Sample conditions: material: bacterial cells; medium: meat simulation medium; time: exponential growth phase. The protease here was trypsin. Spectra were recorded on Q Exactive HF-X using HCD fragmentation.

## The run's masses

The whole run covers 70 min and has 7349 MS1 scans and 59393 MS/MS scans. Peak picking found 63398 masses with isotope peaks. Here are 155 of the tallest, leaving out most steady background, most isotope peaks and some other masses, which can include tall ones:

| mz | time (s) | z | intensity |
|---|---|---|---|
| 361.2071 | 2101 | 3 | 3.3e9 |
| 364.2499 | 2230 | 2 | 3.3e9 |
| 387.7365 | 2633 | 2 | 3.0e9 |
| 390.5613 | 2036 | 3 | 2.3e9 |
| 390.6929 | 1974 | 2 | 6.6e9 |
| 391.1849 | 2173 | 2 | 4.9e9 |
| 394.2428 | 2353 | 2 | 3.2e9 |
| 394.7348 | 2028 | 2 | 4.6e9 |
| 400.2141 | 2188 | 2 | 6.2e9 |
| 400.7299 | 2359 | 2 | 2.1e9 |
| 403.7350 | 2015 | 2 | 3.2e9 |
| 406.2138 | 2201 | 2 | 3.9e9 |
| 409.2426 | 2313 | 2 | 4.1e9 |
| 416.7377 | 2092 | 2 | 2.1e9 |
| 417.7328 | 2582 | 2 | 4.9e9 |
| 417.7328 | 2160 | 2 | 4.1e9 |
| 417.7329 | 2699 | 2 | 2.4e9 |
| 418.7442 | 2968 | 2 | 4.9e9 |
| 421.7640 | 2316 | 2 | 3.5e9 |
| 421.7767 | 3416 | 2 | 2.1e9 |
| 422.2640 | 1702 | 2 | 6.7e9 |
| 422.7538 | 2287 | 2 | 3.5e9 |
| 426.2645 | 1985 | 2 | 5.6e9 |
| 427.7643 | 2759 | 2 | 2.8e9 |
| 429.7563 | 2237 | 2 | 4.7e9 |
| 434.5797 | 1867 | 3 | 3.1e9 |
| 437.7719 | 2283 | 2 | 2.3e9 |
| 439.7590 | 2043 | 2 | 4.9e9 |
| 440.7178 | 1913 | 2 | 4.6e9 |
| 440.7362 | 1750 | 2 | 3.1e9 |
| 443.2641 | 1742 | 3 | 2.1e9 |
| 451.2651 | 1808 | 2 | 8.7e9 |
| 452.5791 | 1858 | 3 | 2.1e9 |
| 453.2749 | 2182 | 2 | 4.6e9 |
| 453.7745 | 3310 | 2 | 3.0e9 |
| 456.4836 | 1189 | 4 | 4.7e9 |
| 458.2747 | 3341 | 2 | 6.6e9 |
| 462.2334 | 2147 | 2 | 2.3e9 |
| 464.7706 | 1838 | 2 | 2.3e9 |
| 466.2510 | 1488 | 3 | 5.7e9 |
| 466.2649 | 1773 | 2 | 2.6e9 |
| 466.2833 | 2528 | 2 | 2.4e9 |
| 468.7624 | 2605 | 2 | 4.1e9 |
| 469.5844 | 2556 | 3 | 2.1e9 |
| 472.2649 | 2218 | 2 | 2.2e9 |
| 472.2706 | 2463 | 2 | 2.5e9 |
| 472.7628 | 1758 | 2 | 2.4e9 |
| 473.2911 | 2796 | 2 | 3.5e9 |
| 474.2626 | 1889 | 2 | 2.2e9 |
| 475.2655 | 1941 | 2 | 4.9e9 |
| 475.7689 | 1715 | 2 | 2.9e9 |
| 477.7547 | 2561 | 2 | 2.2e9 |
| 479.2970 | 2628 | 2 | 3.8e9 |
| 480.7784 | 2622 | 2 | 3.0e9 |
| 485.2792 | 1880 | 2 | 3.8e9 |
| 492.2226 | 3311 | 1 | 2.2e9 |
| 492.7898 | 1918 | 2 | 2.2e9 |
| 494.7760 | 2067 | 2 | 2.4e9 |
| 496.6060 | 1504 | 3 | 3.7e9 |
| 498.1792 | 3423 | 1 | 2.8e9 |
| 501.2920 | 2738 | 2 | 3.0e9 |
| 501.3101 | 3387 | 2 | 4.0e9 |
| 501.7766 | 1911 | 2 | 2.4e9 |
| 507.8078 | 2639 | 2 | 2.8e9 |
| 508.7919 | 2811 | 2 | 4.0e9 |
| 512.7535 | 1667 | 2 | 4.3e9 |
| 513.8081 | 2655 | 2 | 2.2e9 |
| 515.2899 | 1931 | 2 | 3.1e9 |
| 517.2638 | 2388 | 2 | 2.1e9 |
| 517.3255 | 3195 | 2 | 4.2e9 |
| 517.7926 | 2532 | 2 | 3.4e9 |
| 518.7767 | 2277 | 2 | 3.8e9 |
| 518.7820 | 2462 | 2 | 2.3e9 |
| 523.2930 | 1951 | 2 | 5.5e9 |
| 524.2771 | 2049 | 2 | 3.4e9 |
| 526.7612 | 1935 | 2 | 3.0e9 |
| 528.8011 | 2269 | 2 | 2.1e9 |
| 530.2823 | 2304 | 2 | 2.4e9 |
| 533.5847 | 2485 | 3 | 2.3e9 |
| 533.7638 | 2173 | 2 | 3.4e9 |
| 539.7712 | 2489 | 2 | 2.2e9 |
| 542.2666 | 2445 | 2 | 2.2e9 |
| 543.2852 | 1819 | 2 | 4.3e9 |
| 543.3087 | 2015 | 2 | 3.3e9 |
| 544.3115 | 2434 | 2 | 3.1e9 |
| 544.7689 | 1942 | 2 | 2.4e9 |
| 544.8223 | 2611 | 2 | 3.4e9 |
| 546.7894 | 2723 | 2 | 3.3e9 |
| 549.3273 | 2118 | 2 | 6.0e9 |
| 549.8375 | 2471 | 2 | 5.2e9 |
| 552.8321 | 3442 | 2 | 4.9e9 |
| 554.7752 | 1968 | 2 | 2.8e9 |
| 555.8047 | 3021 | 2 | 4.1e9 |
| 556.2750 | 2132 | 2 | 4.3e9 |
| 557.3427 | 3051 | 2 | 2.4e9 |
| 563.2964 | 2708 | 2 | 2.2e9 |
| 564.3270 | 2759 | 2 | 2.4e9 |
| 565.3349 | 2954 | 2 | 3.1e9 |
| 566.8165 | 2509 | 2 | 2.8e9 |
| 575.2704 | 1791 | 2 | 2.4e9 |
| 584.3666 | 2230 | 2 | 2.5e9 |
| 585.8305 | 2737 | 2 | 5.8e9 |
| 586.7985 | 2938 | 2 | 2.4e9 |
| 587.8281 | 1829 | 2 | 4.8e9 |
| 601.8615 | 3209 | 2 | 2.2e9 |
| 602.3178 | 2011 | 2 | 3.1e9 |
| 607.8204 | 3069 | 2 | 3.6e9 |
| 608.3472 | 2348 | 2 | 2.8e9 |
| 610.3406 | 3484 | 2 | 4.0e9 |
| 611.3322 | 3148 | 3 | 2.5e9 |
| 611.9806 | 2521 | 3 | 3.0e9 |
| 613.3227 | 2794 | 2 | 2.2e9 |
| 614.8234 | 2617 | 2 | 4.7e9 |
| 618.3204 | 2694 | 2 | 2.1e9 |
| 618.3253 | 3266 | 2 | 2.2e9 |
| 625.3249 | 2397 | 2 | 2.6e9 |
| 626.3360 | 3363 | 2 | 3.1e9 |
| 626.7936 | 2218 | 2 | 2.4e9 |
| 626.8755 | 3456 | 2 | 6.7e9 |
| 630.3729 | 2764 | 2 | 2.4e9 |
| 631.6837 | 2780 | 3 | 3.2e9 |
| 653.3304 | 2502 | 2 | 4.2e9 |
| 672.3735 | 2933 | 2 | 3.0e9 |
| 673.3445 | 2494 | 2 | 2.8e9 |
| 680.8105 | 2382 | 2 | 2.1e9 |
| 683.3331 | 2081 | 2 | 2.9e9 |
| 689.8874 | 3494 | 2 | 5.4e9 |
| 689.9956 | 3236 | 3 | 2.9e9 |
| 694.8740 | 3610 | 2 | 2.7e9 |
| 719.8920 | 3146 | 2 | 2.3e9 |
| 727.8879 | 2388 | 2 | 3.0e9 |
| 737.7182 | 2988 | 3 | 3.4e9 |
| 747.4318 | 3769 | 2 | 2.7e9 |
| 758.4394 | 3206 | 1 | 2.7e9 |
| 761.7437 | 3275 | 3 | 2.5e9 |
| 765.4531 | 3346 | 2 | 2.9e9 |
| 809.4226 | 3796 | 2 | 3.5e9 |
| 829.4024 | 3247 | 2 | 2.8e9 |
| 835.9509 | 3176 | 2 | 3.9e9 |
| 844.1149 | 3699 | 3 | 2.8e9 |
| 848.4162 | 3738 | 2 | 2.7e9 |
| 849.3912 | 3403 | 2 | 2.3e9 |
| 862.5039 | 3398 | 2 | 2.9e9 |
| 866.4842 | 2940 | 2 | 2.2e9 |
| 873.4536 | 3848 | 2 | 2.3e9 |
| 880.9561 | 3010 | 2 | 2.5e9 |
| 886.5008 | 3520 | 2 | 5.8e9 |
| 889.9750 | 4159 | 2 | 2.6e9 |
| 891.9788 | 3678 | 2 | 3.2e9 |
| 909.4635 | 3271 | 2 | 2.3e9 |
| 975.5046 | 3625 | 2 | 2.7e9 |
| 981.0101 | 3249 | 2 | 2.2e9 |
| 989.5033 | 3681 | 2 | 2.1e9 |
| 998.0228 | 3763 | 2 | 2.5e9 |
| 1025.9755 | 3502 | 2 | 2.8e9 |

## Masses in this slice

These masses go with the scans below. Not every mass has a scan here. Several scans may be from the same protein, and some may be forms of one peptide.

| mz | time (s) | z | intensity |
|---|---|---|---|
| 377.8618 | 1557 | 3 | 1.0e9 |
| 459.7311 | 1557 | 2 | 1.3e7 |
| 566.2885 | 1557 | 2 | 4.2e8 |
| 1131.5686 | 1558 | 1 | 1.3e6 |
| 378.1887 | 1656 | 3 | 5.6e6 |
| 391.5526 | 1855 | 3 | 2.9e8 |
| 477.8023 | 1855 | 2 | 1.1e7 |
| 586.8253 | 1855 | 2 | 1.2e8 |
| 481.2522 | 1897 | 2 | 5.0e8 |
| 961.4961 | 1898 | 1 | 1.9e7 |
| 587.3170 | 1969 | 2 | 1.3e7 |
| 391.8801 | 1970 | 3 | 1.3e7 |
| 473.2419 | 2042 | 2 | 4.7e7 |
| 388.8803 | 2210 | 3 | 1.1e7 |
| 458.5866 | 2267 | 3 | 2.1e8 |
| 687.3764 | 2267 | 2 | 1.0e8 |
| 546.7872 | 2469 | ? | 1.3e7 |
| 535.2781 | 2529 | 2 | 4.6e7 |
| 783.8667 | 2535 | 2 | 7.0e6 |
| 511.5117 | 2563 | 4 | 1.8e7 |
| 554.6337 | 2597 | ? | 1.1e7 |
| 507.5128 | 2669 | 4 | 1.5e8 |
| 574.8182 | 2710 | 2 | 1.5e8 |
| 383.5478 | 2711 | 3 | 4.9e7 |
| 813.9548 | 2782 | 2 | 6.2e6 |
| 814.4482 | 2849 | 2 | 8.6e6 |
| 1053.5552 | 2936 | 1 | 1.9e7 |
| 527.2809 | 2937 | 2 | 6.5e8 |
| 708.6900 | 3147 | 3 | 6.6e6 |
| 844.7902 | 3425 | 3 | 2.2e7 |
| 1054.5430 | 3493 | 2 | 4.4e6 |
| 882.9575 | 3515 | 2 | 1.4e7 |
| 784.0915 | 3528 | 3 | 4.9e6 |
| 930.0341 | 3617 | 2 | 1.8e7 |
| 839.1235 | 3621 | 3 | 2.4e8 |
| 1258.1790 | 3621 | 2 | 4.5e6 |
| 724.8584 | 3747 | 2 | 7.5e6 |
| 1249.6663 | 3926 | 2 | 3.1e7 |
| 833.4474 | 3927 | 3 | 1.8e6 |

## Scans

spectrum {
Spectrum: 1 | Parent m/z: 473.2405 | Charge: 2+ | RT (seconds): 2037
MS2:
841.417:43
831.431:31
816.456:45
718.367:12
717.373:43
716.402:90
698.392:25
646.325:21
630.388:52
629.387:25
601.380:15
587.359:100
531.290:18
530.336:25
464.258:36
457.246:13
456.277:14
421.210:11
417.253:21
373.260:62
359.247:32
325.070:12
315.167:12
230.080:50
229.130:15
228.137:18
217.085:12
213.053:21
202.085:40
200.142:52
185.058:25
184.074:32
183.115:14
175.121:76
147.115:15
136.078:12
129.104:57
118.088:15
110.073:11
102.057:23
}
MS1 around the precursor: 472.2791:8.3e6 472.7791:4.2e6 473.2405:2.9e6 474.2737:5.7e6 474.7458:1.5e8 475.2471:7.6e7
Peak assignments:
m/z 102.057: imm E
m/z 118.088: y1
m/z 202.085: a2
m/z 213.053: b2-NH3
m/z 230.080: b2
m/z 373.260: y3
m/z 587.359: y5
m/z 698.392: y6-H2O
m/z 716.402: y6
m/z 831.431: y7
Peptide candidates:
1) NDEDVRVV - 0.99
Protein: Stress response regulator gls24 homolog (KIJ12_05060, A0A9Q3SX80)

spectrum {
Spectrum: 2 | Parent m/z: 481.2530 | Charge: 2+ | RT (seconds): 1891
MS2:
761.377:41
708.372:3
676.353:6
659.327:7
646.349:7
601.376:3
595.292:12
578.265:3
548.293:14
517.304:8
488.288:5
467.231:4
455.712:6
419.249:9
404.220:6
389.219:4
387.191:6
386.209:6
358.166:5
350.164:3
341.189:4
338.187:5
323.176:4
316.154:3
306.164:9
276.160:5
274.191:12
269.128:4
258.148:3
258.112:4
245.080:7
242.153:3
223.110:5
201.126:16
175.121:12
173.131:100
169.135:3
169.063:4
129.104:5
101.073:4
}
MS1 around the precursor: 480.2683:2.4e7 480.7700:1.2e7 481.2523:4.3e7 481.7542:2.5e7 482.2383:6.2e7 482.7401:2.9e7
Peak assignments:
m/z 101.073: imm Q
m/z 129.104: y1-H2O
m/z 173.131: a2
m/z 201.126: b2
m/z 242.153: internal IQ
m/z 245.080: internal DE
m/z 258.112: internal QE
m/z 258.148: y2-H2O
m/z 276.160: y2
m/z 316.154: b3
m/z 358.166: internal LDE
m/z 386.209: y3-H2O
m/z 387.191: y3-NH3
m/z 404.220: y3
m/z 517.304: y4
m/z 646.349: y5
m/z 761.377: y6
Peptide candidates:
1) SLDEIQEK - 0.99
Protein: DNA-directed RNA polymerase subunit alpha (rpoA, A0A9Q3XTV5)

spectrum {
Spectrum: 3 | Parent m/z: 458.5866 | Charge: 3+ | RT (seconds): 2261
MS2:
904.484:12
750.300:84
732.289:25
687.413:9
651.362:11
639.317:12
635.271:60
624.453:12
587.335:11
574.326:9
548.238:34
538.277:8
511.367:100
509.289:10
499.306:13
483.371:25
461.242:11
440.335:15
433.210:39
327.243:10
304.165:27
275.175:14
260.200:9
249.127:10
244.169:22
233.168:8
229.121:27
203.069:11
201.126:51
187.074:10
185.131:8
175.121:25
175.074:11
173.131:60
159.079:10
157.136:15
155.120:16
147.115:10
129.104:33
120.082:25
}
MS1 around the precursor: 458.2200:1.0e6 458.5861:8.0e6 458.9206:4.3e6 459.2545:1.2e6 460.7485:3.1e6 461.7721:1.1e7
Peak assignments:
m/z 155.120: b3-H2O^2+
m/z 157.136: internal LA-CO
m/z 175.074: internal DS-CO
m/z 175.121: y1
m/z 185.131: internal LA
m/z 201.126: internal ID-CO
m/z 203.069: internal DS
m/z 229.121: internal ID
m/z 304.165: y2
m/z 327.243: b3
m/z 433.210: y3
m/z 483.371: a5
m/z 511.367: b5
m/z 548.238: y4
m/z 624.453: b6
m/z 635.271: y5
m/z 732.289: y6-H2O
m/z 750.300: y6
Peptide candidates:
1) KVVLAIDSDEER - 0.99
Protein: DNA-directed RNA polymerase subunit alpha (rpoA, A0A9Q3XTV5)

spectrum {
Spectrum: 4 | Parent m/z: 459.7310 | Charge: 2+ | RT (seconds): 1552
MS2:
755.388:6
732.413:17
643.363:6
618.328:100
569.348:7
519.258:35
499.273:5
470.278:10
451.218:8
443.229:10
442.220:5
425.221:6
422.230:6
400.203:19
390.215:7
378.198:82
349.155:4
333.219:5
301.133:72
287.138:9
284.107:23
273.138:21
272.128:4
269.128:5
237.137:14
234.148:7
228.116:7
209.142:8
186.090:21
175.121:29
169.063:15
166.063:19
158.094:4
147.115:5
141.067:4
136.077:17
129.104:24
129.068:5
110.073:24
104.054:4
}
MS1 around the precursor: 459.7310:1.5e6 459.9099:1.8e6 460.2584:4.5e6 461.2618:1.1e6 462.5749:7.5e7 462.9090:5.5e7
Peak assignments:
m/z 110.073: imm H
m/z 136.077: imm Y
m/z 158.094: y1-NH3
m/z 175.121: y1
m/z 209.142: internal HV-CO
m/z 237.137: internal HV
m/z 273.138: a2
m/z 301.133: b2
m/z 378.198: y6^2+
m/z 390.215: y3
m/z 400.203: b3
m/z 451.218: precursor-NH3^2+
m/z 519.258: y4
m/z 618.328: y5
m/z 755.388: y6
Peptide candidates:
1) YHVENTR - 0.98
Protein: DNA-directed RNA polymerase subunit alpha (rpoA, A0A9Q3XTV5)

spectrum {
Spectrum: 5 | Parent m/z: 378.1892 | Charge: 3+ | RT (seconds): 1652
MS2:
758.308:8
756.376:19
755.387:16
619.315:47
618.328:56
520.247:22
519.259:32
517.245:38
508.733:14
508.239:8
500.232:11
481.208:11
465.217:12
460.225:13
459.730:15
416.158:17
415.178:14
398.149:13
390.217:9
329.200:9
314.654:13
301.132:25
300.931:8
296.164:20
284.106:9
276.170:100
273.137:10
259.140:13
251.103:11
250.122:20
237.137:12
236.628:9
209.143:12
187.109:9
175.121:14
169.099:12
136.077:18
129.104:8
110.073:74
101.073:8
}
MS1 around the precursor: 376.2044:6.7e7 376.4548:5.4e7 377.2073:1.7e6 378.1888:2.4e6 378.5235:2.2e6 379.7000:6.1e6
Relative to scan 4, the neutral mass is about 214.10 Da heavier. Shared peaks include that scan's y1, y3, y4, y5 and y6.
Peak assignments:
m/z 110.073: imm H
m/z 136.077: imm Y
m/z 175.121: y1
m/z 187.109: a2
m/z 209.143: internal HV-CO
m/z 237.137: internal HV
m/z 259.140: y2-NH3
m/z 273.137: internal YH-CO
m/z 276.170: y2
m/z 301.132: internal YH
m/z 390.217: y3
m/z 416.158: internal N[+0.9840]YH
m/z 459.730: y7^2+
m/z 508.239: y8-H2O^2+
m/z 508.733: y8-NH3^2+
m/z 517.245: y8^2+
m/z 519.259: y4
m/z 618.328: y5
m/z 755.387: y6
Peptide candidates:
1) VN[+0.9840]YHVENTR - 0.90
Protein: DNA-directed RNA polymerase subunit alpha (rpoA, A0A9Q3XTV5)

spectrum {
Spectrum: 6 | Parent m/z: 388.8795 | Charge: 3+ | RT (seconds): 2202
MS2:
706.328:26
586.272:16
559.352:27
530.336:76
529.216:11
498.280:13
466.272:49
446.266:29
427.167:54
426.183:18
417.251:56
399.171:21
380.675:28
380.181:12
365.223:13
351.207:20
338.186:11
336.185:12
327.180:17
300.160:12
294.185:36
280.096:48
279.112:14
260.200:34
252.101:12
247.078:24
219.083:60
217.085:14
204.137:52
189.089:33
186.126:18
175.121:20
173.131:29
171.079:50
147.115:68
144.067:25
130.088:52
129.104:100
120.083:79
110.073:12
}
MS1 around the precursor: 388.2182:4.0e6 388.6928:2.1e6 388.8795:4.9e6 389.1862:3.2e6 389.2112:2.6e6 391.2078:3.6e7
Peak assignments:
m/z 110.073: imm H
m/z 120.083: imm F
m/z 129.104: y1-H2O
m/z 130.088: y1-NH3
m/z 147.115: y1
m/z 173.131: a2
m/z 294.185: y2
m/z 338.186: b3
m/z 365.223: y3
m/z 466.272: y4
m/z 586.272: b5
Peptide candidates:
1) SLHM[+15.9949]TITAFK - 0.99
Protein: DNA-directed RNA polymerase subunit alpha (rpoA, A0A9Q3XTV5)

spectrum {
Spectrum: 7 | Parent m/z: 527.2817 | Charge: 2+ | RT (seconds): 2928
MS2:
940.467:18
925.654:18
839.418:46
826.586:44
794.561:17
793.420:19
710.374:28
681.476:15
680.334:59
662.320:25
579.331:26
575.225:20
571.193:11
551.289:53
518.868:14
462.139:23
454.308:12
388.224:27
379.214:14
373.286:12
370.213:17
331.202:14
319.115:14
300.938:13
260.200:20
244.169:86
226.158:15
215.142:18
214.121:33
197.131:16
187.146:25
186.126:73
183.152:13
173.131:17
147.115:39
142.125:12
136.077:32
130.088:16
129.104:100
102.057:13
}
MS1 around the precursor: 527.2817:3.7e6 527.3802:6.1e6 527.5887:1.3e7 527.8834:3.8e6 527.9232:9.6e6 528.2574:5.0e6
Peak assignments:
m/z 102.057: imm E
m/z 187.146: a2
m/z 197.131: b2-H2O
m/z 215.142: b2
m/z 379.214: y3
m/z 579.331: y5
m/z 710.374: y6
m/z 839.418: y7
m/z 940.467: y8
Peptide candidates:
1) LTEMSLGFR - 0.99
Protein: DNA-directed RNA polymerase subunit alpha (rpoA, A0A9Q3XTV5)
Probable co-eluting peptide: KVLQLVILK (2+, m/z 527.38): y1 147.115, y2 260.200, y3 373.286, b6 681.476, b7 794.561, y7 826.586, y8 925.654

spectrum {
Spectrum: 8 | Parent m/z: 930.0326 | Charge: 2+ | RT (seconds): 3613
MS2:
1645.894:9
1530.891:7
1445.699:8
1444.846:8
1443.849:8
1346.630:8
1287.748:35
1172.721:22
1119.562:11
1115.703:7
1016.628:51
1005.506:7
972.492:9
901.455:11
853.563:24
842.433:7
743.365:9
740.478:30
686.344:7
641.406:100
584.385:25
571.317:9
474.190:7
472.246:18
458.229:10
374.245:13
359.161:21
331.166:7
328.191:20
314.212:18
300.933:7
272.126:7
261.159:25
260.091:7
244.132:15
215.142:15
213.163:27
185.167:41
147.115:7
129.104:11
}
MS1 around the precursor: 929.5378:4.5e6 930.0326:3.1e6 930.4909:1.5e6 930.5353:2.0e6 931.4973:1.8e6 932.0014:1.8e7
Peak assignments:
m/z 129.104: y1-H2O
m/z 147.115: y1
m/z 185.167: a2
m/z 213.163: b2
m/z 244.132: y2-NH3
m/z 260.091: internal DSG
m/z 261.159: y2
m/z 272.126: internal GVD
m/z 328.191: b3
m/z 359.161: internal DSGV
m/z 374.245: y3
m/z 472.246: b5
m/z 571.317: b6
m/z 584.385: y5
m/z 641.406: y6
m/z 686.344: b7
m/z 740.478: y7
m/z 743.365: b8
m/z 842.433: b9
m/z 853.563: y8
m/z 1005.506: b10
m/z 1016.628: y9
m/z 1115.703: y10
m/z 1172.721: y11
m/z 1287.748: y12
m/z 1443.849: y14
m/z 1444.846: y14 M+1
m/z 1645.894: y16
Peptide candidates:
1) VLDSGVDGVYLVGPLLNK isolated at M+1 - 0.99
Protein: UDP-N-acetylmuramoyl-tripeptide--D-alanyl-D-alanine ligase (murF, A0A9Q3XTK0)

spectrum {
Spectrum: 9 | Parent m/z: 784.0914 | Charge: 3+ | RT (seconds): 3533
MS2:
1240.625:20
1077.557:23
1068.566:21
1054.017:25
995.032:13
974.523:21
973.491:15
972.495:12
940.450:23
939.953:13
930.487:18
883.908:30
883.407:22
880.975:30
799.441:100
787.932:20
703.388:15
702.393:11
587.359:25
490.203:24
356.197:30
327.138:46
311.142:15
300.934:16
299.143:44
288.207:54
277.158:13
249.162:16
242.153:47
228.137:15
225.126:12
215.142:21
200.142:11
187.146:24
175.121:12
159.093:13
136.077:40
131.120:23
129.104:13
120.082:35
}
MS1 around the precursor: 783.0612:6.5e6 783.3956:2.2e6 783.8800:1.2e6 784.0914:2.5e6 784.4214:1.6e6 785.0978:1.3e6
Peak assignments:
m/z 120.082: imm F
m/z 129.104: y1-H2O
m/z 159.093: imm W
m/z 187.146: a2
m/z 215.142: b2
m/z 787.932: y16^2+
m/z 880.975: y17^2+
m/z 930.487: b17^2+
m/z 973.491: b8-H2O
m/z 974.523: y10
m/z 995.032: y19^2+
m/z 1068.566: y20^2+
Peptide candidates:
1) LTFDIWTNGSIKPSDALSLGSK - 0.90
Protein: DNA-directed RNA polymerase subunit alpha (rpoA, A0A9Q3XTV5)

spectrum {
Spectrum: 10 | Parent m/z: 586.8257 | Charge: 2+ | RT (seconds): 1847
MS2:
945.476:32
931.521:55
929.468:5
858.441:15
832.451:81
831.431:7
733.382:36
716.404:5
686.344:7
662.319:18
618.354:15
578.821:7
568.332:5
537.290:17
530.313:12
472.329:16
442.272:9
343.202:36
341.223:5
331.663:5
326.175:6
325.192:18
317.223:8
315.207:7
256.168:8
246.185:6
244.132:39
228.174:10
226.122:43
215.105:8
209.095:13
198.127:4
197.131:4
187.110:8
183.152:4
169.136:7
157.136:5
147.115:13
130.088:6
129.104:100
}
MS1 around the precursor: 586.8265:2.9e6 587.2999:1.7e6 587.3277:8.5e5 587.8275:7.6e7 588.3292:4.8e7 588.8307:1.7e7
Peak assignments:
m/z 228.174: b2
m/z 325.192: b3-NH3
m/z 472.329: y4
m/z 537.290: y9^2+
m/z 716.404: y6
m/z 831.431: y7
m/z 945.476: y8
Peptide candidates:
1) VKNDEDVRVV - 0.90
Protein: Stress response regulator gls24 homolog (KIJ12_05060, A0A9Q3SX80)

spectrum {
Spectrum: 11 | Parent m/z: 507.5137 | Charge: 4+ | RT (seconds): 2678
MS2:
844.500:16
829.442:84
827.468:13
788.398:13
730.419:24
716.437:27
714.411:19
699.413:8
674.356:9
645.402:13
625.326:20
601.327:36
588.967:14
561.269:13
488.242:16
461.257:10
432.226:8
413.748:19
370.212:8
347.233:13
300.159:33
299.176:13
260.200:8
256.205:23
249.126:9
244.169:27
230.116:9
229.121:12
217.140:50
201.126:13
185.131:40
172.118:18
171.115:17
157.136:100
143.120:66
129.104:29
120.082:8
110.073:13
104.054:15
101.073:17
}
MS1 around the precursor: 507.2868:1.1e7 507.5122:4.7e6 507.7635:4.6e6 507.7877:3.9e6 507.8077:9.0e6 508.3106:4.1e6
Peak assignments:
m/z 104.054: imm M
m/z 110.073: imm H
m/z 120.082: imm F
m/z 217.140: a2
m/z 432.226: y4
m/z 561.269: y5
m/z 625.326: y11^2+
m/z 674.356: y6
m/z 788.398: y7
Peptide candidates:
1) MIEFEKPNIHNIEEGAR - 0.90
Protein: DNA-directed RNA polymerase subunit alpha (rpoA, A0A9Q3XTV5)
Probable co-eluting peptide: GLQAANISKL (2+, m/z 507.81): b2 171.115, y2 260.200, b3 299.176, y3 347.233, b4 370.212, y6 645.402, y7 716.437, y8 844.500

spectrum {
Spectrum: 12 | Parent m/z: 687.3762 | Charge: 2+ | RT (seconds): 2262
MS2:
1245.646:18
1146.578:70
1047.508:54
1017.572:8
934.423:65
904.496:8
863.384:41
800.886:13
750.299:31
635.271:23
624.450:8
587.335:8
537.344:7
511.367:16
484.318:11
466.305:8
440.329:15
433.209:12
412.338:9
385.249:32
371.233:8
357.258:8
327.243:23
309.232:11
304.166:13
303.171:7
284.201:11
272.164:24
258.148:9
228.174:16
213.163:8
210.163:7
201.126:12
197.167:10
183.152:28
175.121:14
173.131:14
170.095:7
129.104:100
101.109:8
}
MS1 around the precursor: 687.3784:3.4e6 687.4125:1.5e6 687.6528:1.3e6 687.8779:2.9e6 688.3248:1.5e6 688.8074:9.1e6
Same neutral mass as scan 3, in a different charge state and at about the same time. Recurring here: scan 3's b3, b5, b6, y1, y2, y3, y5 and y6.
Peak assignments:
m/z 101.109: a1
m/z 175.121: y1
m/z 210.163: b2-H2O
m/z 213.163: internal VL
m/z 228.174: b2
m/z 284.201: internal VLA
m/z 304.166: y2
m/z 309.232: b3-H2O
m/z 327.243: b3
m/z 433.209: y3
m/z 440.329: b4
m/z 511.367: b5
m/z 624.450: b6
m/z 635.271: y5
m/z 750.299: y6
m/z 863.384: y7
m/z 934.423: y8
m/z 1047.508: y9
m/z 1146.578: y10
m/z 1245.646: y11
Peptide candidates:
1) KVVLAIDSDEER - 0.99
Protein: DNA-directed RNA polymerase subunit alpha (rpoA, A0A9Q3XTV5)

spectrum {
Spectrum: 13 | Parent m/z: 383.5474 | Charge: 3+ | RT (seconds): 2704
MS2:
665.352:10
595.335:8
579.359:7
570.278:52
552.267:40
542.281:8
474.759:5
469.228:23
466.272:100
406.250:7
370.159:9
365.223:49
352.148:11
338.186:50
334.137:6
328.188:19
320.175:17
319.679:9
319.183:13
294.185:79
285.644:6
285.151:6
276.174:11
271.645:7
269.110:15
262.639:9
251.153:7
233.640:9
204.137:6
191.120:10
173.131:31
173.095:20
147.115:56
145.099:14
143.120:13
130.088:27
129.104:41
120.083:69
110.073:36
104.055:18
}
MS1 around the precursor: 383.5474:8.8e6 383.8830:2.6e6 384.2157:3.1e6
Compared with scan 6, this peptide measures about 16.00 Da lighter. The peaks in common include that scan's b3, y1, y2, y3 and y4. Shifted by that mass: that scan's b5 to 570.278.
Peak assignments:
m/z 104.055: imm M
m/z 110.073: imm H
m/z 120.083: imm F
m/z 129.104: y1-H2O
m/z 130.088: y1-NH3
m/z 145.099: internal TA-CO
m/z 147.115: y1
m/z 173.095: internal TA
m/z 173.131: a2
m/z 233.640: y4^2+
m/z 251.153: internal LH
m/z 269.110: internal HM
m/z 276.174: y2-H2O
m/z 285.644: b5^2+
m/z 294.185: y2
m/z 320.175: b3-H2O
m/z 338.186: b3
m/z 352.148: internal HMT-H2O
m/z 365.223: y3
m/z 370.159: internal HMT
m/z 466.272: y4
m/z 469.228: b4
m/z 474.759: y8^2+
m/z 542.281: a5
m/z 552.267: b5-H2O
m/z 570.278: b5
m/z 579.359: y5
m/z 665.352: b6-H2O
Peptide candidates:
1) SLHMTITAFK - 0.99
Protein: DNA-directed RNA polymerase subunit alpha (rpoA, A0A9Q3XTV5)

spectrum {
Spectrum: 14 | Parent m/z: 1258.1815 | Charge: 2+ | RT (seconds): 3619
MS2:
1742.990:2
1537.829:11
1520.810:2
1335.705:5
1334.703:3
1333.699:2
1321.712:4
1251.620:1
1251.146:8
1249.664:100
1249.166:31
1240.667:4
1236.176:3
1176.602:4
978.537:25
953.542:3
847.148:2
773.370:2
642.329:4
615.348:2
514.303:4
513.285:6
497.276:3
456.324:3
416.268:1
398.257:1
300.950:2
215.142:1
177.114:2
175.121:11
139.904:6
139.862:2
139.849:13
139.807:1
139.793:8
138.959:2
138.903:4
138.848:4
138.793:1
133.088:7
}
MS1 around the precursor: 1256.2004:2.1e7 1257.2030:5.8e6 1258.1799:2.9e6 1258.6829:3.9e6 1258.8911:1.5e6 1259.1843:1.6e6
Peak assignments:
m/z 175.121: y1
m/z 398.257: b3
m/z 497.276: y4-NH3
m/z 513.285: b4
m/z 514.303: y4
m/z 615.348: y5
m/z 642.329: b5
m/z 773.370: b6
m/z 978.537: y8
m/z 1249.166: precursor-H2O^2+
m/z 1249.664: precursor-NH3^2+
m/z 1520.810: b14-NH3
m/z 1537.829: b14
m/z 1742.990: y16
Peptide candidates:
1) QLRDEMPIGVLAVDSIYTPIER - 0.90
Protein: DNA-directed RNA polymerase subunit alpha (rpoA, A0A9Q3XTV5)

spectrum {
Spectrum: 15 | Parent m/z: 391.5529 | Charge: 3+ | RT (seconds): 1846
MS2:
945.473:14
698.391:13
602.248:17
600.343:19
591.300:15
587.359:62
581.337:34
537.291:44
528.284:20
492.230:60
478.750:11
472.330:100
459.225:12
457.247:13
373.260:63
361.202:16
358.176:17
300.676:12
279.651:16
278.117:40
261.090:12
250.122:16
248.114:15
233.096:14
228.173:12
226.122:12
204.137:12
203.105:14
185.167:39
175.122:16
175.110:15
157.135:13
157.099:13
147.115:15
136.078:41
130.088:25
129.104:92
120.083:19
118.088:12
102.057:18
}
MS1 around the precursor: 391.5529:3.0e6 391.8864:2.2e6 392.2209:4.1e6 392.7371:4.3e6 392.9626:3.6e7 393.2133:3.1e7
Same neutral mass as scan 10, in a different charge state and at about the same time. Shared peaks include scan 10's b2, y4, y8 and y9^2+.
Peak assignments:
m/z 102.057: imm E
m/z 118.088: y1
m/z 228.173: b2
m/z 358.176: internal KND
m/z 373.260: y3
m/z 457.247: b4
m/z 472.330: y4
m/z 478.750: b8^2+
m/z 528.284: b9^2+
m/z 537.291: y9^2+
m/z 587.359: y5
m/z 698.391: y6-H2O
m/z 945.473: y8
Peptide candidates:
1) VKNDEDVRVV - 0.99
Protein: Stress response regulator gls24 homolog (KIJ12_05060, A0A9Q3SX80)

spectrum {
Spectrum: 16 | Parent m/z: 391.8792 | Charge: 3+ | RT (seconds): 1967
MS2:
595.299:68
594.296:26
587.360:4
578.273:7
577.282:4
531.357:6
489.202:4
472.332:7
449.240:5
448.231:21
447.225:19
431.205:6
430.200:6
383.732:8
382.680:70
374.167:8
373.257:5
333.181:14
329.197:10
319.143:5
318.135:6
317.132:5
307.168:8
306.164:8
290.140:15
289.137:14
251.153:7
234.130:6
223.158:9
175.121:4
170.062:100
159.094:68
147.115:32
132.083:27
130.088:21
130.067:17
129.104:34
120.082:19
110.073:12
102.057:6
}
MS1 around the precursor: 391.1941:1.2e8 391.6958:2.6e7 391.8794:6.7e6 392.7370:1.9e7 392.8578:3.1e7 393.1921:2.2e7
Peak assignments:
m/z 102.057: imm E
m/z 373.257: y3
m/z 472.332: y4
m/z 587.360: y5
Peptide candidates:
1) VKN[+0.9840]DEDVRVV - 0.50
2) other - 0.50
Protein: Stress response regulator gls24 homolog (KIJ12_05060, A0A9Q3SX80), if the peptide is right

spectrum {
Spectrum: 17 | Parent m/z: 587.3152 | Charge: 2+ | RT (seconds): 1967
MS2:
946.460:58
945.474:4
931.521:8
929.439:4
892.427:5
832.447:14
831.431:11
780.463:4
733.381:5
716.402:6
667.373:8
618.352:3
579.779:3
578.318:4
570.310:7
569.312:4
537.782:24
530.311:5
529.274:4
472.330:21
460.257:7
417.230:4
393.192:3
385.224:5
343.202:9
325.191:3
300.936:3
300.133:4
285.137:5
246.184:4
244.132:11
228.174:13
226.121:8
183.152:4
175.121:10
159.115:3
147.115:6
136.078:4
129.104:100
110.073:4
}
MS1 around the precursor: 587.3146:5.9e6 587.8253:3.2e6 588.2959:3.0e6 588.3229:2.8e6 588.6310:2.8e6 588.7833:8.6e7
Compared with scan 15, this peptide measures about 0.98 Da heavier. The peaks in common include scan 15's b2 and y4. Shifted by that mass, divided by the ion's charge: scan 15's y8 to 946.460, y9^2+ to 537.782.
Peak assignments:
m/z 228.174: b2
m/z 285.137: b5-H2O^2+
m/z 325.191: b3-H2O
m/z 343.202: b3
m/z 472.330: y4
m/z 537.782: y9^2+
m/z 716.402: y6
m/z 831.431: y7
m/z 929.439: y8-NH3
m/z 946.460: y8
Peptide candidates:
1) VKN[+0.9840]DEDVRVV - 0.99
Protein: Stress response regulator gls24 homolog (KIJ12_05060, A0A9Q3SX80)

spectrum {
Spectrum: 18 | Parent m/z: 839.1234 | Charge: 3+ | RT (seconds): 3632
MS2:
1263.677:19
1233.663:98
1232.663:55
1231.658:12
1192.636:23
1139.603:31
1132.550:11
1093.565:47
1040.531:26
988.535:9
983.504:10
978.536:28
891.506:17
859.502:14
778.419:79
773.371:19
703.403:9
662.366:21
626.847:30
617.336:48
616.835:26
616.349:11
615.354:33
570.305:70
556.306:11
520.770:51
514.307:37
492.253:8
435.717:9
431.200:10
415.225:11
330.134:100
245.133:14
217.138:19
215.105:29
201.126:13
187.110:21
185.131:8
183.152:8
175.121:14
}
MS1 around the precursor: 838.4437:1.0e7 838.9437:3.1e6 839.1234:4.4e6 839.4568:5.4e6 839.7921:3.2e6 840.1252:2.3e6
The same neutral mass as scan 14, at another charge and at about the same time. The peaks in common include that scan's b6, y1, y4, y5 and y8.
Peak assignments:
m/z 175.121: y1
m/z 185.131: internal LA
m/z 187.110: internal VD-CO
m/z 201.126: internal SI
m/z 215.105: internal VD
m/z 415.225: internal VDSI
m/z 435.717: b7^2+
m/z 514.307: y4
m/z 520.770: b9^2+
m/z 570.305: b10^2+
m/z 615.354: y5
m/z 626.847: b11^2+
m/z 662.366: b12^2+
m/z 773.371: b6
m/z 778.419: y6
m/z 891.506: y7
m/z 978.536: y8
m/z 983.504: b8
m/z 1040.531: b9
m/z 1093.565: y9
m/z 1139.603: b10
m/z 1192.636: y10
m/z 1263.677: y11
Peptide candidates:
1) QLRDEMPIGVLAVDSIYTPIER - 0.99
Protein: DNA-directed RNA polymerase subunit alpha (rpoA, A0A9Q3XTV5)

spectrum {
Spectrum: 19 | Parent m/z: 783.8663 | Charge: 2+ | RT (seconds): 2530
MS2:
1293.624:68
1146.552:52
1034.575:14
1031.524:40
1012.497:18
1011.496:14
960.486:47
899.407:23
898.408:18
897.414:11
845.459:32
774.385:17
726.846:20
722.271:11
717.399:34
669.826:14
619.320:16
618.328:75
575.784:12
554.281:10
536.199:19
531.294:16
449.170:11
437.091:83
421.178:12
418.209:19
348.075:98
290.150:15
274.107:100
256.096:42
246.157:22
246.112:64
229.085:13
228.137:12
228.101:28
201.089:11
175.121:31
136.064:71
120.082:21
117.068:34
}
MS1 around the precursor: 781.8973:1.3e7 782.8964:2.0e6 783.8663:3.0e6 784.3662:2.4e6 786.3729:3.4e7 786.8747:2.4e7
Peak assignments:
m/z 117.068: a1
m/z 120.082: imm F
m/z 175.121: y1
m/z 228.137: internal QV
m/z 246.112: a2
m/z 256.096: b2-H2O
m/z 274.107: b2
m/z 290.150: y2
m/z 418.209: y3
m/z 421.178: b3
m/z 449.170: internal FDAD
m/z 531.294: y4
m/z 618.328: y5
m/z 717.399: y6
m/z 722.271: b6
m/z 845.459: y7
m/z 960.486: y8
m/z 1031.524: y9
m/z 1146.552: y10
m/z 1293.624: y11
Peptide candidates:
1) [+57.0215]-SEFDADQVSLQDR - 0.70
2) SE[+57.0215]FDADQVSLQDR - 0.05
3) other - 0.25
The peaks do not settle the modification site.
Protein: Stress response regulator gls24 homolog (KIJ12_05060, A0A9Q3SX80), if the peptide is right

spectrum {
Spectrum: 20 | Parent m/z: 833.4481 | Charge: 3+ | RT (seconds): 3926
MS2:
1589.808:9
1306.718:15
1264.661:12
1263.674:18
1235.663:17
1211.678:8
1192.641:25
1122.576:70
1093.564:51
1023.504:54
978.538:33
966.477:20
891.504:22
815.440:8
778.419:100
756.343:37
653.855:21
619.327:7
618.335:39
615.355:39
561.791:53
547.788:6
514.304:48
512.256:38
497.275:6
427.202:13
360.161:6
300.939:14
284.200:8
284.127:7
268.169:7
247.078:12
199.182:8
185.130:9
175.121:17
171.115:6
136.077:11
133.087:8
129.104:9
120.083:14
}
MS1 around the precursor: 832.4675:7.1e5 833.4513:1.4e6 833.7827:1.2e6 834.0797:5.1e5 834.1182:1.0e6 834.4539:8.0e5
Against scan 18, this peptide measures about 17.03 Da lighter. Shared peaks include that scan's y4, y5, y6, y7, y8, y9, y10 and y11. Shifted by that mass, divided by the ion's charge: that scan's b6 to 756.343, b7^2+ to 427.202, b8 to 966.477, b9 to 1023.504, b9^2+ to 512.256.
Peak assignments:
m/z 136.077: imm Y
m/z 171.115: internal IG
m/z 175.121: y1
m/z 185.130: internal LA
m/z 268.169: internal PIG
m/z 284.200: internal VLA
m/z 427.202: b7^2+
m/z 497.275: y4-NH3
m/z 512.256: b9^2+
m/z 514.304: y4
m/z 561.791: b10^2+
m/z 615.355: y5
m/z 618.335: b11^2+
m/z 653.855: b12^2+
m/z 756.343: b6
m/z 778.419: y6
m/z 891.504: y7
m/z 966.477: b8
m/z 978.538: y8
m/z 1023.504: b9
m/z 1093.564: y9
m/z 1122.576: b10
m/z 1192.641: y10
m/z 1235.663: b11
m/z 1263.674: y11
m/z 1589.808: b15-H2O
Peptide candidates:
1) [-17.0265]-QLRDEMPIGVLAVDSIYTPIER - 0.99
Protein: DNA-directed RNA polymerase subunit alpha (rpoA, A0A9Q3XTV5)

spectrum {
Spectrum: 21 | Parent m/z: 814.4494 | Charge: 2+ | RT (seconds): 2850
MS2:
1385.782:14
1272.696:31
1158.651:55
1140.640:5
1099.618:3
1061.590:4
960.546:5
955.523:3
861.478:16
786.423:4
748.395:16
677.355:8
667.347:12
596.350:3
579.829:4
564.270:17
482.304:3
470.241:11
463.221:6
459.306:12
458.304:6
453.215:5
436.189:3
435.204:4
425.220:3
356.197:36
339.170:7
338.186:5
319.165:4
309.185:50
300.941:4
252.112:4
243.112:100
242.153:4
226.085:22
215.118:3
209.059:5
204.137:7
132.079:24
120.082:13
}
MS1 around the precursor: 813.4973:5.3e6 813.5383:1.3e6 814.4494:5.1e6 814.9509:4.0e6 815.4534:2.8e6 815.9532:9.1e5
Peak assignments:
m/z 204.137: y2
m/z 215.118: a2
m/z 226.085: b2-NH3
m/z 242.153: internal QI
m/z 243.112: b2
m/z 319.165: y3
m/z 338.186: b3-H2O
m/z 339.170: b3-NH3
m/z 356.197: b3
m/z 453.215: b4-NH3
m/z 463.221: y5
m/z 470.241: b4
m/z 482.304: internal PTVIA
m/z 564.270: y6
m/z 579.829: y12^2+
m/z 677.355: y7
m/z 748.395: y8
m/z 861.478: y9
m/z 960.546: y10
m/z 1061.590: y11
m/z 1140.640: y12-H2O
m/z 1158.651: y12
m/z 1272.696: y13
m/z 1385.782: y14
Peptide candidates:
1) NQINPTVIAITGSN[+0.9840]GK - 0.99
Protein: a variant or close relative of UDP-N-acetylmuramoyl-tripeptide--D-alanyl-D-alanine ligase (murF, A0A9Q3XTK0)

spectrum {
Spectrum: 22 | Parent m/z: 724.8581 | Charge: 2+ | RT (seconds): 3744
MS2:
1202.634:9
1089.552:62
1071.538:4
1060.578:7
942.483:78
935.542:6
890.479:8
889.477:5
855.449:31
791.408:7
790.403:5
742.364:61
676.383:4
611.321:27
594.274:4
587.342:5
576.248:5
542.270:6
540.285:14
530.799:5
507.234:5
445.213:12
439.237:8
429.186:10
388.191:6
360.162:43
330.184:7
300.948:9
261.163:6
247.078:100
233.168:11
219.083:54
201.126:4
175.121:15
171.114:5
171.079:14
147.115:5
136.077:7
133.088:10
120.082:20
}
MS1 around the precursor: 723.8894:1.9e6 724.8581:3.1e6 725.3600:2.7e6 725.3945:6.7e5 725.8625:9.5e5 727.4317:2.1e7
Peak assignments:
m/z 120.082: imm F
m/z 136.077: imm Y
m/z 175.121: y1
m/z 201.126: internal SI
m/z 219.083: a2
m/z 233.168: internal LF-CO
m/z 247.078: b2
m/z 261.163: internal LF
m/z 360.162: b3
m/z 439.237: y3
m/z 507.234: b4
m/z 540.285: y4
m/z 611.321: y5
m/z 742.364: y6
m/z 855.449: y7
m/z 942.483: y8
m/z 1071.538: y9-H2O
m/z 1089.552: y9
m/z 1202.634: y10
Peptide candidates:
1) DMLFSIMATTYR - 0.99
Protein: UDP-N-acetylmuramoyl-tripeptide--D-alanyl-D-alanine ligase (murF, A0A9Q3XTK0)

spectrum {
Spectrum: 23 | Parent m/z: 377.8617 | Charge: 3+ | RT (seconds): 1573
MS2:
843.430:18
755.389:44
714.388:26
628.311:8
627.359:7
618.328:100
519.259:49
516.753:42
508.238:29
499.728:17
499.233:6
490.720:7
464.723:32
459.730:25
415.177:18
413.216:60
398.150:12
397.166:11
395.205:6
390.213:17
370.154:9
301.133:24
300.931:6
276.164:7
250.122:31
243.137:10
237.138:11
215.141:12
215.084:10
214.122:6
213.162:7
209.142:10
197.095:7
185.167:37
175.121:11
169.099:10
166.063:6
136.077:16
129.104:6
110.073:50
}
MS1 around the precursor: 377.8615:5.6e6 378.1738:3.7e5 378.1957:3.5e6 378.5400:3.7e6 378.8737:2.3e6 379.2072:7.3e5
Relative to scan 5, the neutral mass is about 0.98 Da lighter. Shared peaks include that scan's y1, y3, y4, y5, y6 and y7^2+. Shifted by that mass, divided by the ion's charge: scan 5's y8^2+ to 516.753.
Peak assignments:
m/z 110.073: imm H
m/z 136.077: imm Y
m/z 175.121: y1
m/z 197.095: b2-NH3
m/z 209.142: internal HV-CO
m/z 214.122: b2
m/z 237.138: internal HV
m/z 301.133: internal YH
m/z 390.213: y3
m/z 415.177: internal NYH
m/z 459.730: y7^2+
m/z 508.238: y8-NH3^2+
m/z 516.753: y8^2+
m/z 519.259: y4
m/z 618.328: y5
m/z 755.389: y6
Peptide candidates:
1) VNYHVENTR - 0.99
Protein: DNA-directed RNA polymerase subunit alpha (rpoA, A0A9Q3XTV5)

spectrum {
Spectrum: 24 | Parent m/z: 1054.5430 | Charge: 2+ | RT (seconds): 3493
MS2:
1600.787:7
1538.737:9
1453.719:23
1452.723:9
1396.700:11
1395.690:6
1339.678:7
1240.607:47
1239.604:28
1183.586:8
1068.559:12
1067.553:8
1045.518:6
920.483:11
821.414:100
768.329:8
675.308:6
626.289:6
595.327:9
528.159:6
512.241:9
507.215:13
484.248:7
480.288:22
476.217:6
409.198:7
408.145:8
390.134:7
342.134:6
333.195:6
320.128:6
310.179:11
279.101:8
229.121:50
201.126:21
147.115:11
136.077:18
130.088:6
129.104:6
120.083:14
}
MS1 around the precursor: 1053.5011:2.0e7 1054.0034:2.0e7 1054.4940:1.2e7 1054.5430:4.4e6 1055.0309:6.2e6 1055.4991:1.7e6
Peak assignments:
m/z 129.104: y1-H2O
m/z 130.088: y1-NH3
m/z 147.115: y1
m/z 409.198: y3
m/z 1045.518: precursor-H2O^2+
m/z 1538.737: y13
Peptide candidates:
1) AGINTIVELTDRTEADMMK - 0.60
2) other - 0.40
Protein: DNA-directed RNA polymerase subunit alpha (rpoA, A0A9Q3XTV5), if the peptide is right

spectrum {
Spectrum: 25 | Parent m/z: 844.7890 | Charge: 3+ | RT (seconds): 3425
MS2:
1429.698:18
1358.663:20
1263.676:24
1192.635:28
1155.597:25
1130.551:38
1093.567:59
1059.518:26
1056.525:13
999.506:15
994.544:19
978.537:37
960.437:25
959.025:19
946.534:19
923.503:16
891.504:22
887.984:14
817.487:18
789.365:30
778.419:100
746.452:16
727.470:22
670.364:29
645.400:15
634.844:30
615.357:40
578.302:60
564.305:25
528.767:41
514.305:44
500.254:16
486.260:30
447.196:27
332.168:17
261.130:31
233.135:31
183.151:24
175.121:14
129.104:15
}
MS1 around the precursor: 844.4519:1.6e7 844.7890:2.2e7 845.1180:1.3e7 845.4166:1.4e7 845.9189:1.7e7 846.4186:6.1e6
Peak assignments:
m/z 175.121: y1
m/z 500.254: b8^2+
m/z 514.305: y4
m/z 528.767: b9^2+
m/z 578.302: b10^2+
m/z 615.357: y5
m/z 634.844: b11^2+
m/z 670.364: b12^2+
m/z 778.419: y6
m/z 789.365: b6
m/z 891.504: y7
m/z 978.537: y8
m/z 999.506: b8
m/z 1056.525: b9
m/z 1093.567: y9
m/z 1155.597: b10
m/z 1192.635: y10
m/z 1263.676: y11
Peptide candidates:
1) QLRDEM[+15.9949]PIGVLAVDSIYTPIER isolated at M+1 - 0.99
Protein: DNA-directed RNA polymerase subunit alpha (rpoA, A0A9Q3XTV5)

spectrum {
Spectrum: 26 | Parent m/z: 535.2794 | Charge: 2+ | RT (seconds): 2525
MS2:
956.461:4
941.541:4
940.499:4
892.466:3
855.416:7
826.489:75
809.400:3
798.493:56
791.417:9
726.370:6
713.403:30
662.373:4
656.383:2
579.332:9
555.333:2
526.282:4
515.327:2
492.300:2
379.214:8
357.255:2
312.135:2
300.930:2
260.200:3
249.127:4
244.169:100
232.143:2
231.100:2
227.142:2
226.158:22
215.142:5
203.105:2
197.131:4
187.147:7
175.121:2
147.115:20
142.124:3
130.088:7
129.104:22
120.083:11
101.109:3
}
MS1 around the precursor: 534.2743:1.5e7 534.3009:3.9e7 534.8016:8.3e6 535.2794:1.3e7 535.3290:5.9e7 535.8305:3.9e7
Compared with scan 7, this peptide measures about 16.00 Da heavier. Recurring here: that scan's b2, y3 and y5. Moved by the same mass: that scan's y6 to 726.370, y7 to 855.416, y8 to 956.461.
Peak assignments:
m/z 120.083: imm F
m/z 175.121: y1
m/z 187.147: a2
m/z 197.131: b2-H2O
m/z 215.142: b2
m/z 379.214: y3
m/z 492.300: y4
m/z 579.332: y5
m/z 662.373: y6-CH4SO
m/z 726.370: y6
m/z 791.417: y7-CH4SO
m/z 855.416: y7
m/z 892.466: y8-CH4SO
m/z 956.461: y8
Peptide candidates:
1) LTEM[+15.9949]SLGFR - 0.90
Protein: DNA-directed RNA polymerase subunit alpha (rpoA, A0A9Q3XTV5)

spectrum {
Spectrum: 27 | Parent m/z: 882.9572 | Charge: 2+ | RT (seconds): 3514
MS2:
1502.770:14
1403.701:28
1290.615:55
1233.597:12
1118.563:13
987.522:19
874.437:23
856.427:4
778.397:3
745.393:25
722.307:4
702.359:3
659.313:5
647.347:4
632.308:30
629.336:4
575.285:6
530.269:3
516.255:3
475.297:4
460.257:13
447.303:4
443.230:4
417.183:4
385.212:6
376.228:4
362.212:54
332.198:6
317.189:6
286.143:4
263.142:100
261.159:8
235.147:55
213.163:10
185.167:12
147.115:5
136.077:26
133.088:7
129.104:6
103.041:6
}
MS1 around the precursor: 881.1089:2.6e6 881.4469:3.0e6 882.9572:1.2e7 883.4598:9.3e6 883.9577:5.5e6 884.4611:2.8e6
Peak assignments:
m/z 129.104: y1-H2O
m/z 136.077: imm Y
m/z 147.115: y1
m/z 185.167: internal VL-CO
m/z 213.163: internal VL
m/z 235.147: a2
m/z 261.159: y2
m/z 263.142: b2
m/z 286.143: internal LGD
m/z 332.198: y3
m/z 362.212: b3
m/z 385.212: internal VLGD
m/z 417.183: internal LGDM
m/z 443.230: y4-NH3
m/z 447.303: a4
m/z 460.257: y4
m/z 475.297: b4
m/z 575.285: y5
m/z 629.336: b6-H2O
m/z 632.308: y6
m/z 647.347: b6
m/z 702.359: y13^2+
m/z 745.393: y7
m/z 778.397: b7
m/z 856.427: y8-H2O
m/z 874.437: y8
m/z 987.522: y9
m/z 1118.563: y10
m/z 1233.597: y11
m/z 1290.615: y12
m/z 1403.701: y13
m/z 1502.770: y14
Peptide candidates:
1) YVVLGDMLELGDQANK - 0.99
Protein: UDP-N-acetylmuramoyl-tripeptide--D-alanyl-D-alanine ligase (murF, A0A9Q3XTK0)

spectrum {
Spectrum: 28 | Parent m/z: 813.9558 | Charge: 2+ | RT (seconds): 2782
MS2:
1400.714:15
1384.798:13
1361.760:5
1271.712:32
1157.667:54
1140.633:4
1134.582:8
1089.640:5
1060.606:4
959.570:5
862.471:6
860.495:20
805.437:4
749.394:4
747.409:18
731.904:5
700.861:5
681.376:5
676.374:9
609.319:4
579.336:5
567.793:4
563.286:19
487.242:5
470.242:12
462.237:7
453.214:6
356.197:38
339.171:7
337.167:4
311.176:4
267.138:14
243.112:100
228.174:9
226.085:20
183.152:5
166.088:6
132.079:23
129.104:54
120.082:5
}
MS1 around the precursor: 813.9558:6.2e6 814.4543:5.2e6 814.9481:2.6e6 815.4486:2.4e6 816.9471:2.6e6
Relative to scan 21, this peptide measures about 0.99 Da lighter. The peaks in common include scan 21's b2, b3 and b4. Shifted by that mass: that scan's y5 to 462.237, y6 to 563.286, y7 to 676.374, y8 to 747.409, y9 to 860.495.
Peak assignments:
m/z 129.104: y1-H2O
m/z 226.085: b2-NH3
m/z 243.112: b2
m/z 339.171: b3-NH3
m/z 356.197: b3
m/z 453.214: b4-NH3
m/z 462.237: y5
m/z 470.242: b4
m/z 563.286: y6
m/z 579.336: y12^2+
m/z 676.374: y7
m/z 747.409: y8
m/z 805.437: precursor-NH3^2+
m/z 860.495: y9
m/z 959.570: y10
m/z 1060.606: y11
m/z 1140.633: y12-NH3
m/z 1157.667: y12
m/z 1271.712: y13
m/z 1384.798: y14
Peptide candidates:
1) NQINPTVIAITGSNGK - 0.99
Protein: a variant or close relative of UDP-N-acetylmuramoyl-tripeptide--D-alanyl-D-alanine ligase (murF, A0A9Q3XTK0)

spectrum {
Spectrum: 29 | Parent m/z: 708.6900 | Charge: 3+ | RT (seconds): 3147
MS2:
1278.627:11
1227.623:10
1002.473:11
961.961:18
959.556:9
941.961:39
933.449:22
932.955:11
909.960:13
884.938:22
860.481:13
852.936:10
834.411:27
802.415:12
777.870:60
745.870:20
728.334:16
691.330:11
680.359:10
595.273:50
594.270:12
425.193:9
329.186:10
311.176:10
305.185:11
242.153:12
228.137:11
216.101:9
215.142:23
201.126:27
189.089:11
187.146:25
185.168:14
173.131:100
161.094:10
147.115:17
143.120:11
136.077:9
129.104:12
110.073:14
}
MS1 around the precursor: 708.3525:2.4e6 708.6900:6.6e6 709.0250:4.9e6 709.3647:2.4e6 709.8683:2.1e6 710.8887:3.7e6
Peak assignments:
m/z 129.104: y1-H2O
m/z 147.115: y1
m/z 242.153: b3
m/z 311.176: internal INT-H2O
m/z 329.186: internal INT
m/z 425.193: y3
m/z 728.334: y12^2+
m/z 745.870: y13-CH4SO^2+
m/z 777.870: y13^2+
m/z 802.415: y14-CH4SO^2+
m/z 834.411: y14^2+
m/z 852.936: y15-CH4SO^2+
m/z 884.938: y15^2+
m/z 909.960: y16-CH4SO^2+
m/z 932.955: y16-H2O^2+
m/z 933.449: y16-NH3^2+
m/z 941.961: y16^2+
Peptide candidates:
1) AGINTIVELTDRTEADM[+15.9949]MK - 0.50
2) AGINTIVELTDRTEADMM[+15.9949]K - 0.40
The peaks do not settle the modification site.
Protein: DNA-directed RNA polymerase subunit alpha (rpoA, A0A9Q3XTV5)

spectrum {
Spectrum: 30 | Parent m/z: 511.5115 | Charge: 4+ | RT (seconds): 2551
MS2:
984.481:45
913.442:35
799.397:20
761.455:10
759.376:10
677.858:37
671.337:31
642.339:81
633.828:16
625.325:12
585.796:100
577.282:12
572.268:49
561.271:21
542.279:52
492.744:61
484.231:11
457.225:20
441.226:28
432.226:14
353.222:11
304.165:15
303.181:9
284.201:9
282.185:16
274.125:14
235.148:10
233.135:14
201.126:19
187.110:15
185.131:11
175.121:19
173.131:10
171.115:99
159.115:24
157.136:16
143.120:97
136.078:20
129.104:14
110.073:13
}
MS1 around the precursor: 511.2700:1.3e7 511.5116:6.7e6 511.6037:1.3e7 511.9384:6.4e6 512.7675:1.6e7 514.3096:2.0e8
Relative to scan 11, the neutral mass is about 15.99 Da heavier. The peaks in common include scan 11's y4, y5 and y11^2+.
Peak assignments:
m/z 110.073: imm H
m/z 175.121: y1
m/z 233.135: a2
m/z 303.181: y3
m/z 432.226: y4
m/z 457.225: b11^3+
m/z 561.271: y5
m/z 625.325: y11^2+
Peptide candidates:
1) M[+15.9949]IEFEKPNIHNIEEGAR - 0.90
Protein: DNA-directed RNA polymerase subunit alpha (rpoA, A0A9Q3XTV5)

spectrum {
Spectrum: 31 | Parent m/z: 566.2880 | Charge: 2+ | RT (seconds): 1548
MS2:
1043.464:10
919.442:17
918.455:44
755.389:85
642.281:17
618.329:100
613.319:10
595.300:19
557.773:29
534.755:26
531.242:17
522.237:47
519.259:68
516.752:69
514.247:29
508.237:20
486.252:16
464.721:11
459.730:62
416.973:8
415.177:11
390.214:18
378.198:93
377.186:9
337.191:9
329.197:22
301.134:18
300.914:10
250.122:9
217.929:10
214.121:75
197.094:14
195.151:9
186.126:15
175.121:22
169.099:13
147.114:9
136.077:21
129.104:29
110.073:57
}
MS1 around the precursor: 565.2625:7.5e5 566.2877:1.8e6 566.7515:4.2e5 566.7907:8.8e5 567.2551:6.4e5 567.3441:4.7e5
The same neutral mass as scan 23, at another charge and at about the same time. Shared peaks include scan 23's b2, y1, y3, y4, y5, y6, y7^2+ and y8^2+.
Peak assignments:
m/z 110.073: imm H
m/z 136.077: imm Y
m/z 175.121: y1
m/z 186.126: a2
m/z 197.094: b2-NH3
m/z 214.121: b2
m/z 301.134: internal YH
m/z 377.186: b3
m/z 378.198: y6^2+
m/z 390.214: y3
m/z 415.177: internal NYH
m/z 459.730: y7^2+
m/z 486.252: a4
m/z 508.237: y8-NH3^2+
m/z 514.247: b4
m/z 516.752: y8^2+
m/z 519.259: y4
m/z 557.773: precursor-NH3^2+
m/z 595.300: b5-H2O
m/z 613.319: b5
m/z 618.329: y5
m/z 755.389: y6
m/z 918.455: y7
Peptide candidates:
1) VNYHVENTR - 0.99
Protein: DNA-directed RNA polymerase subunit alpha (rpoA, A0A9Q3XTV5)

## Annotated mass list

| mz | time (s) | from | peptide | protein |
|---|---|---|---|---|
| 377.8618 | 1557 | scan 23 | VNYHVENTR | rpoA |
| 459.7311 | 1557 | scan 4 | YHVENTR | rpoA |
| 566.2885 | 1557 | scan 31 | VNYHVENTR | rpoA |
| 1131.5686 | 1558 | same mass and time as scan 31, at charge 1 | VNYHVENTR | rpoA |
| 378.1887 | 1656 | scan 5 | VN[+0.9840]YHVENTR | rpoA |
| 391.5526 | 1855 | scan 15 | VKNDEDVRVV | Stress response regulator gls24 homolog (A0A9Q3SX80) |
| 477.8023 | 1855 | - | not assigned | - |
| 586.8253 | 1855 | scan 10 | VKNDEDVRVV | Stress response regulator gls24 homolog (A0A9Q3SX80) |
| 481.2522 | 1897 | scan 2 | SLDEIQEK | rpoA |
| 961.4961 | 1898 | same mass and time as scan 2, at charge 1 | SLDEIQEK | rpoA |
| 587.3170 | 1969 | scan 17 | VKN[+0.9840]DEDVRVV | Stress response regulator gls24 homolog (A0A9Q3SX80) |
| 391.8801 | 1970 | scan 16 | VKN[+0.9840]DEDVRVV (only a guess) | Stress response regulator gls24 homolog (A0A9Q3SX80), if the peptide is right |
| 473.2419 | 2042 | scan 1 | NDEDVRVV | Stress response regulator gls24 homolog (A0A9Q3SX80) |
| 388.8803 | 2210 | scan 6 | SLHM[+15.9949]TITAFK | rpoA |
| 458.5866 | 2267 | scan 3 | KVVLAIDSDEER | rpoA |
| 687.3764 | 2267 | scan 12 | KVVLAIDSDEER | rpoA |
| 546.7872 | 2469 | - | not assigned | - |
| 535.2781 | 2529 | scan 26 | LTEM[+15.9949]SLGFR | rpoA |
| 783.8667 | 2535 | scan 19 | [+57.0215]-SEFDADQVSLQDR (uncertain) | Stress response regulator gls24 homolog (A0A9Q3SX80), if the peptide is right |
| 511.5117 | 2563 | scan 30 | M[+15.9949]IEFEKPNIHNIEEGAR | rpoA |
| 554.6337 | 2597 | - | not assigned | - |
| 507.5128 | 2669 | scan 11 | MIEFEKPNIHNIEEGAR | rpoA |
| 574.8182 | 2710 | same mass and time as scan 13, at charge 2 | SLHMTITAFK | rpoA |
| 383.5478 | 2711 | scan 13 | SLHMTITAFK | rpoA |
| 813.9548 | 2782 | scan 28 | NQINPTVIAITGSNGK | a variant or close relative of murF |
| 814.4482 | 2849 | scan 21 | NQINPTVIAITGSN[+0.9840]GK | a variant or close relative of murF |
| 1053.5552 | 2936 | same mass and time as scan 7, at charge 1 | LTEMSLGFR | rpoA |
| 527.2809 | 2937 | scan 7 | LTEMSLGFR | rpoA |
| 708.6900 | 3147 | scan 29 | AGINTIVELTDRTEADM[+15.9949]MK (site uncertain) | rpoA |
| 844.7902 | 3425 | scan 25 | QLRDEM[+15.9949]PIGVLAVDSIYTPIER isolated at M+1 | rpoA |
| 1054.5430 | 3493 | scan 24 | AGINTIVELTDRTEADMMK (uncertain) | rpoA, if the peptide is right |
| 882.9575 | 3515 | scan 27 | YVVLGDMLELGDQANK | murF |
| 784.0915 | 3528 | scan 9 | LTFDIWTNGSIKPSDALSLGSK | rpoA |
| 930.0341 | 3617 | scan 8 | VLDSGVDGVYLVGPLLNK isolated at M+1 | murF |
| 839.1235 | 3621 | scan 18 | QLRDEMPIGVLAVDSIYTPIER | rpoA |
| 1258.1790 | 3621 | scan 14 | QLRDEMPIGVLAVDSIYTPIER | rpoA |
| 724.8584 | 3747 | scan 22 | DMLFSIMATTYR | murF |
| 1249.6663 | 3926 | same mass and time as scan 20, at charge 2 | [-17.0265]-QLRDEMPIGVLAVDSIYTPIER | rpoA |
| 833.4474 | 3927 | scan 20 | [-17.0265]-QLRDEMPIGVLAVDSIYTPIER | rpoA |

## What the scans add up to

- Scans 1, 10, 15 and 17: 2 peptides of Stress response regulator gls24 homolog (KIJ12_05060, A0A9Q3SX80). These scans cover residues 164-173 of its 173 residues. Scans 16 and 19 may belong here too.
- Scans 2, 3, 4, 5, 6, 7, 9, 11, 12, 13, 14, 18, 20, 23, 25, 26, 29, 30 and 31: 10 peptides of DNA-directed RNA polymerase subunit alpha (rpoA, A0A9Q3XTV5). These scans cover residues 1-17, 82-93, 133-142, 154-184, 194-215, 269-287 and 295-311 of its 314 residues. Scan 24 may belong here too.
- Scans 8, 21, 22, 27 and 28: 4 peptides of UDP-N-acetylmuramoyl-tripeptide--D-alanyl-D-alanine ligase (murF, A0A9Q3XTK0) or of its close relatives.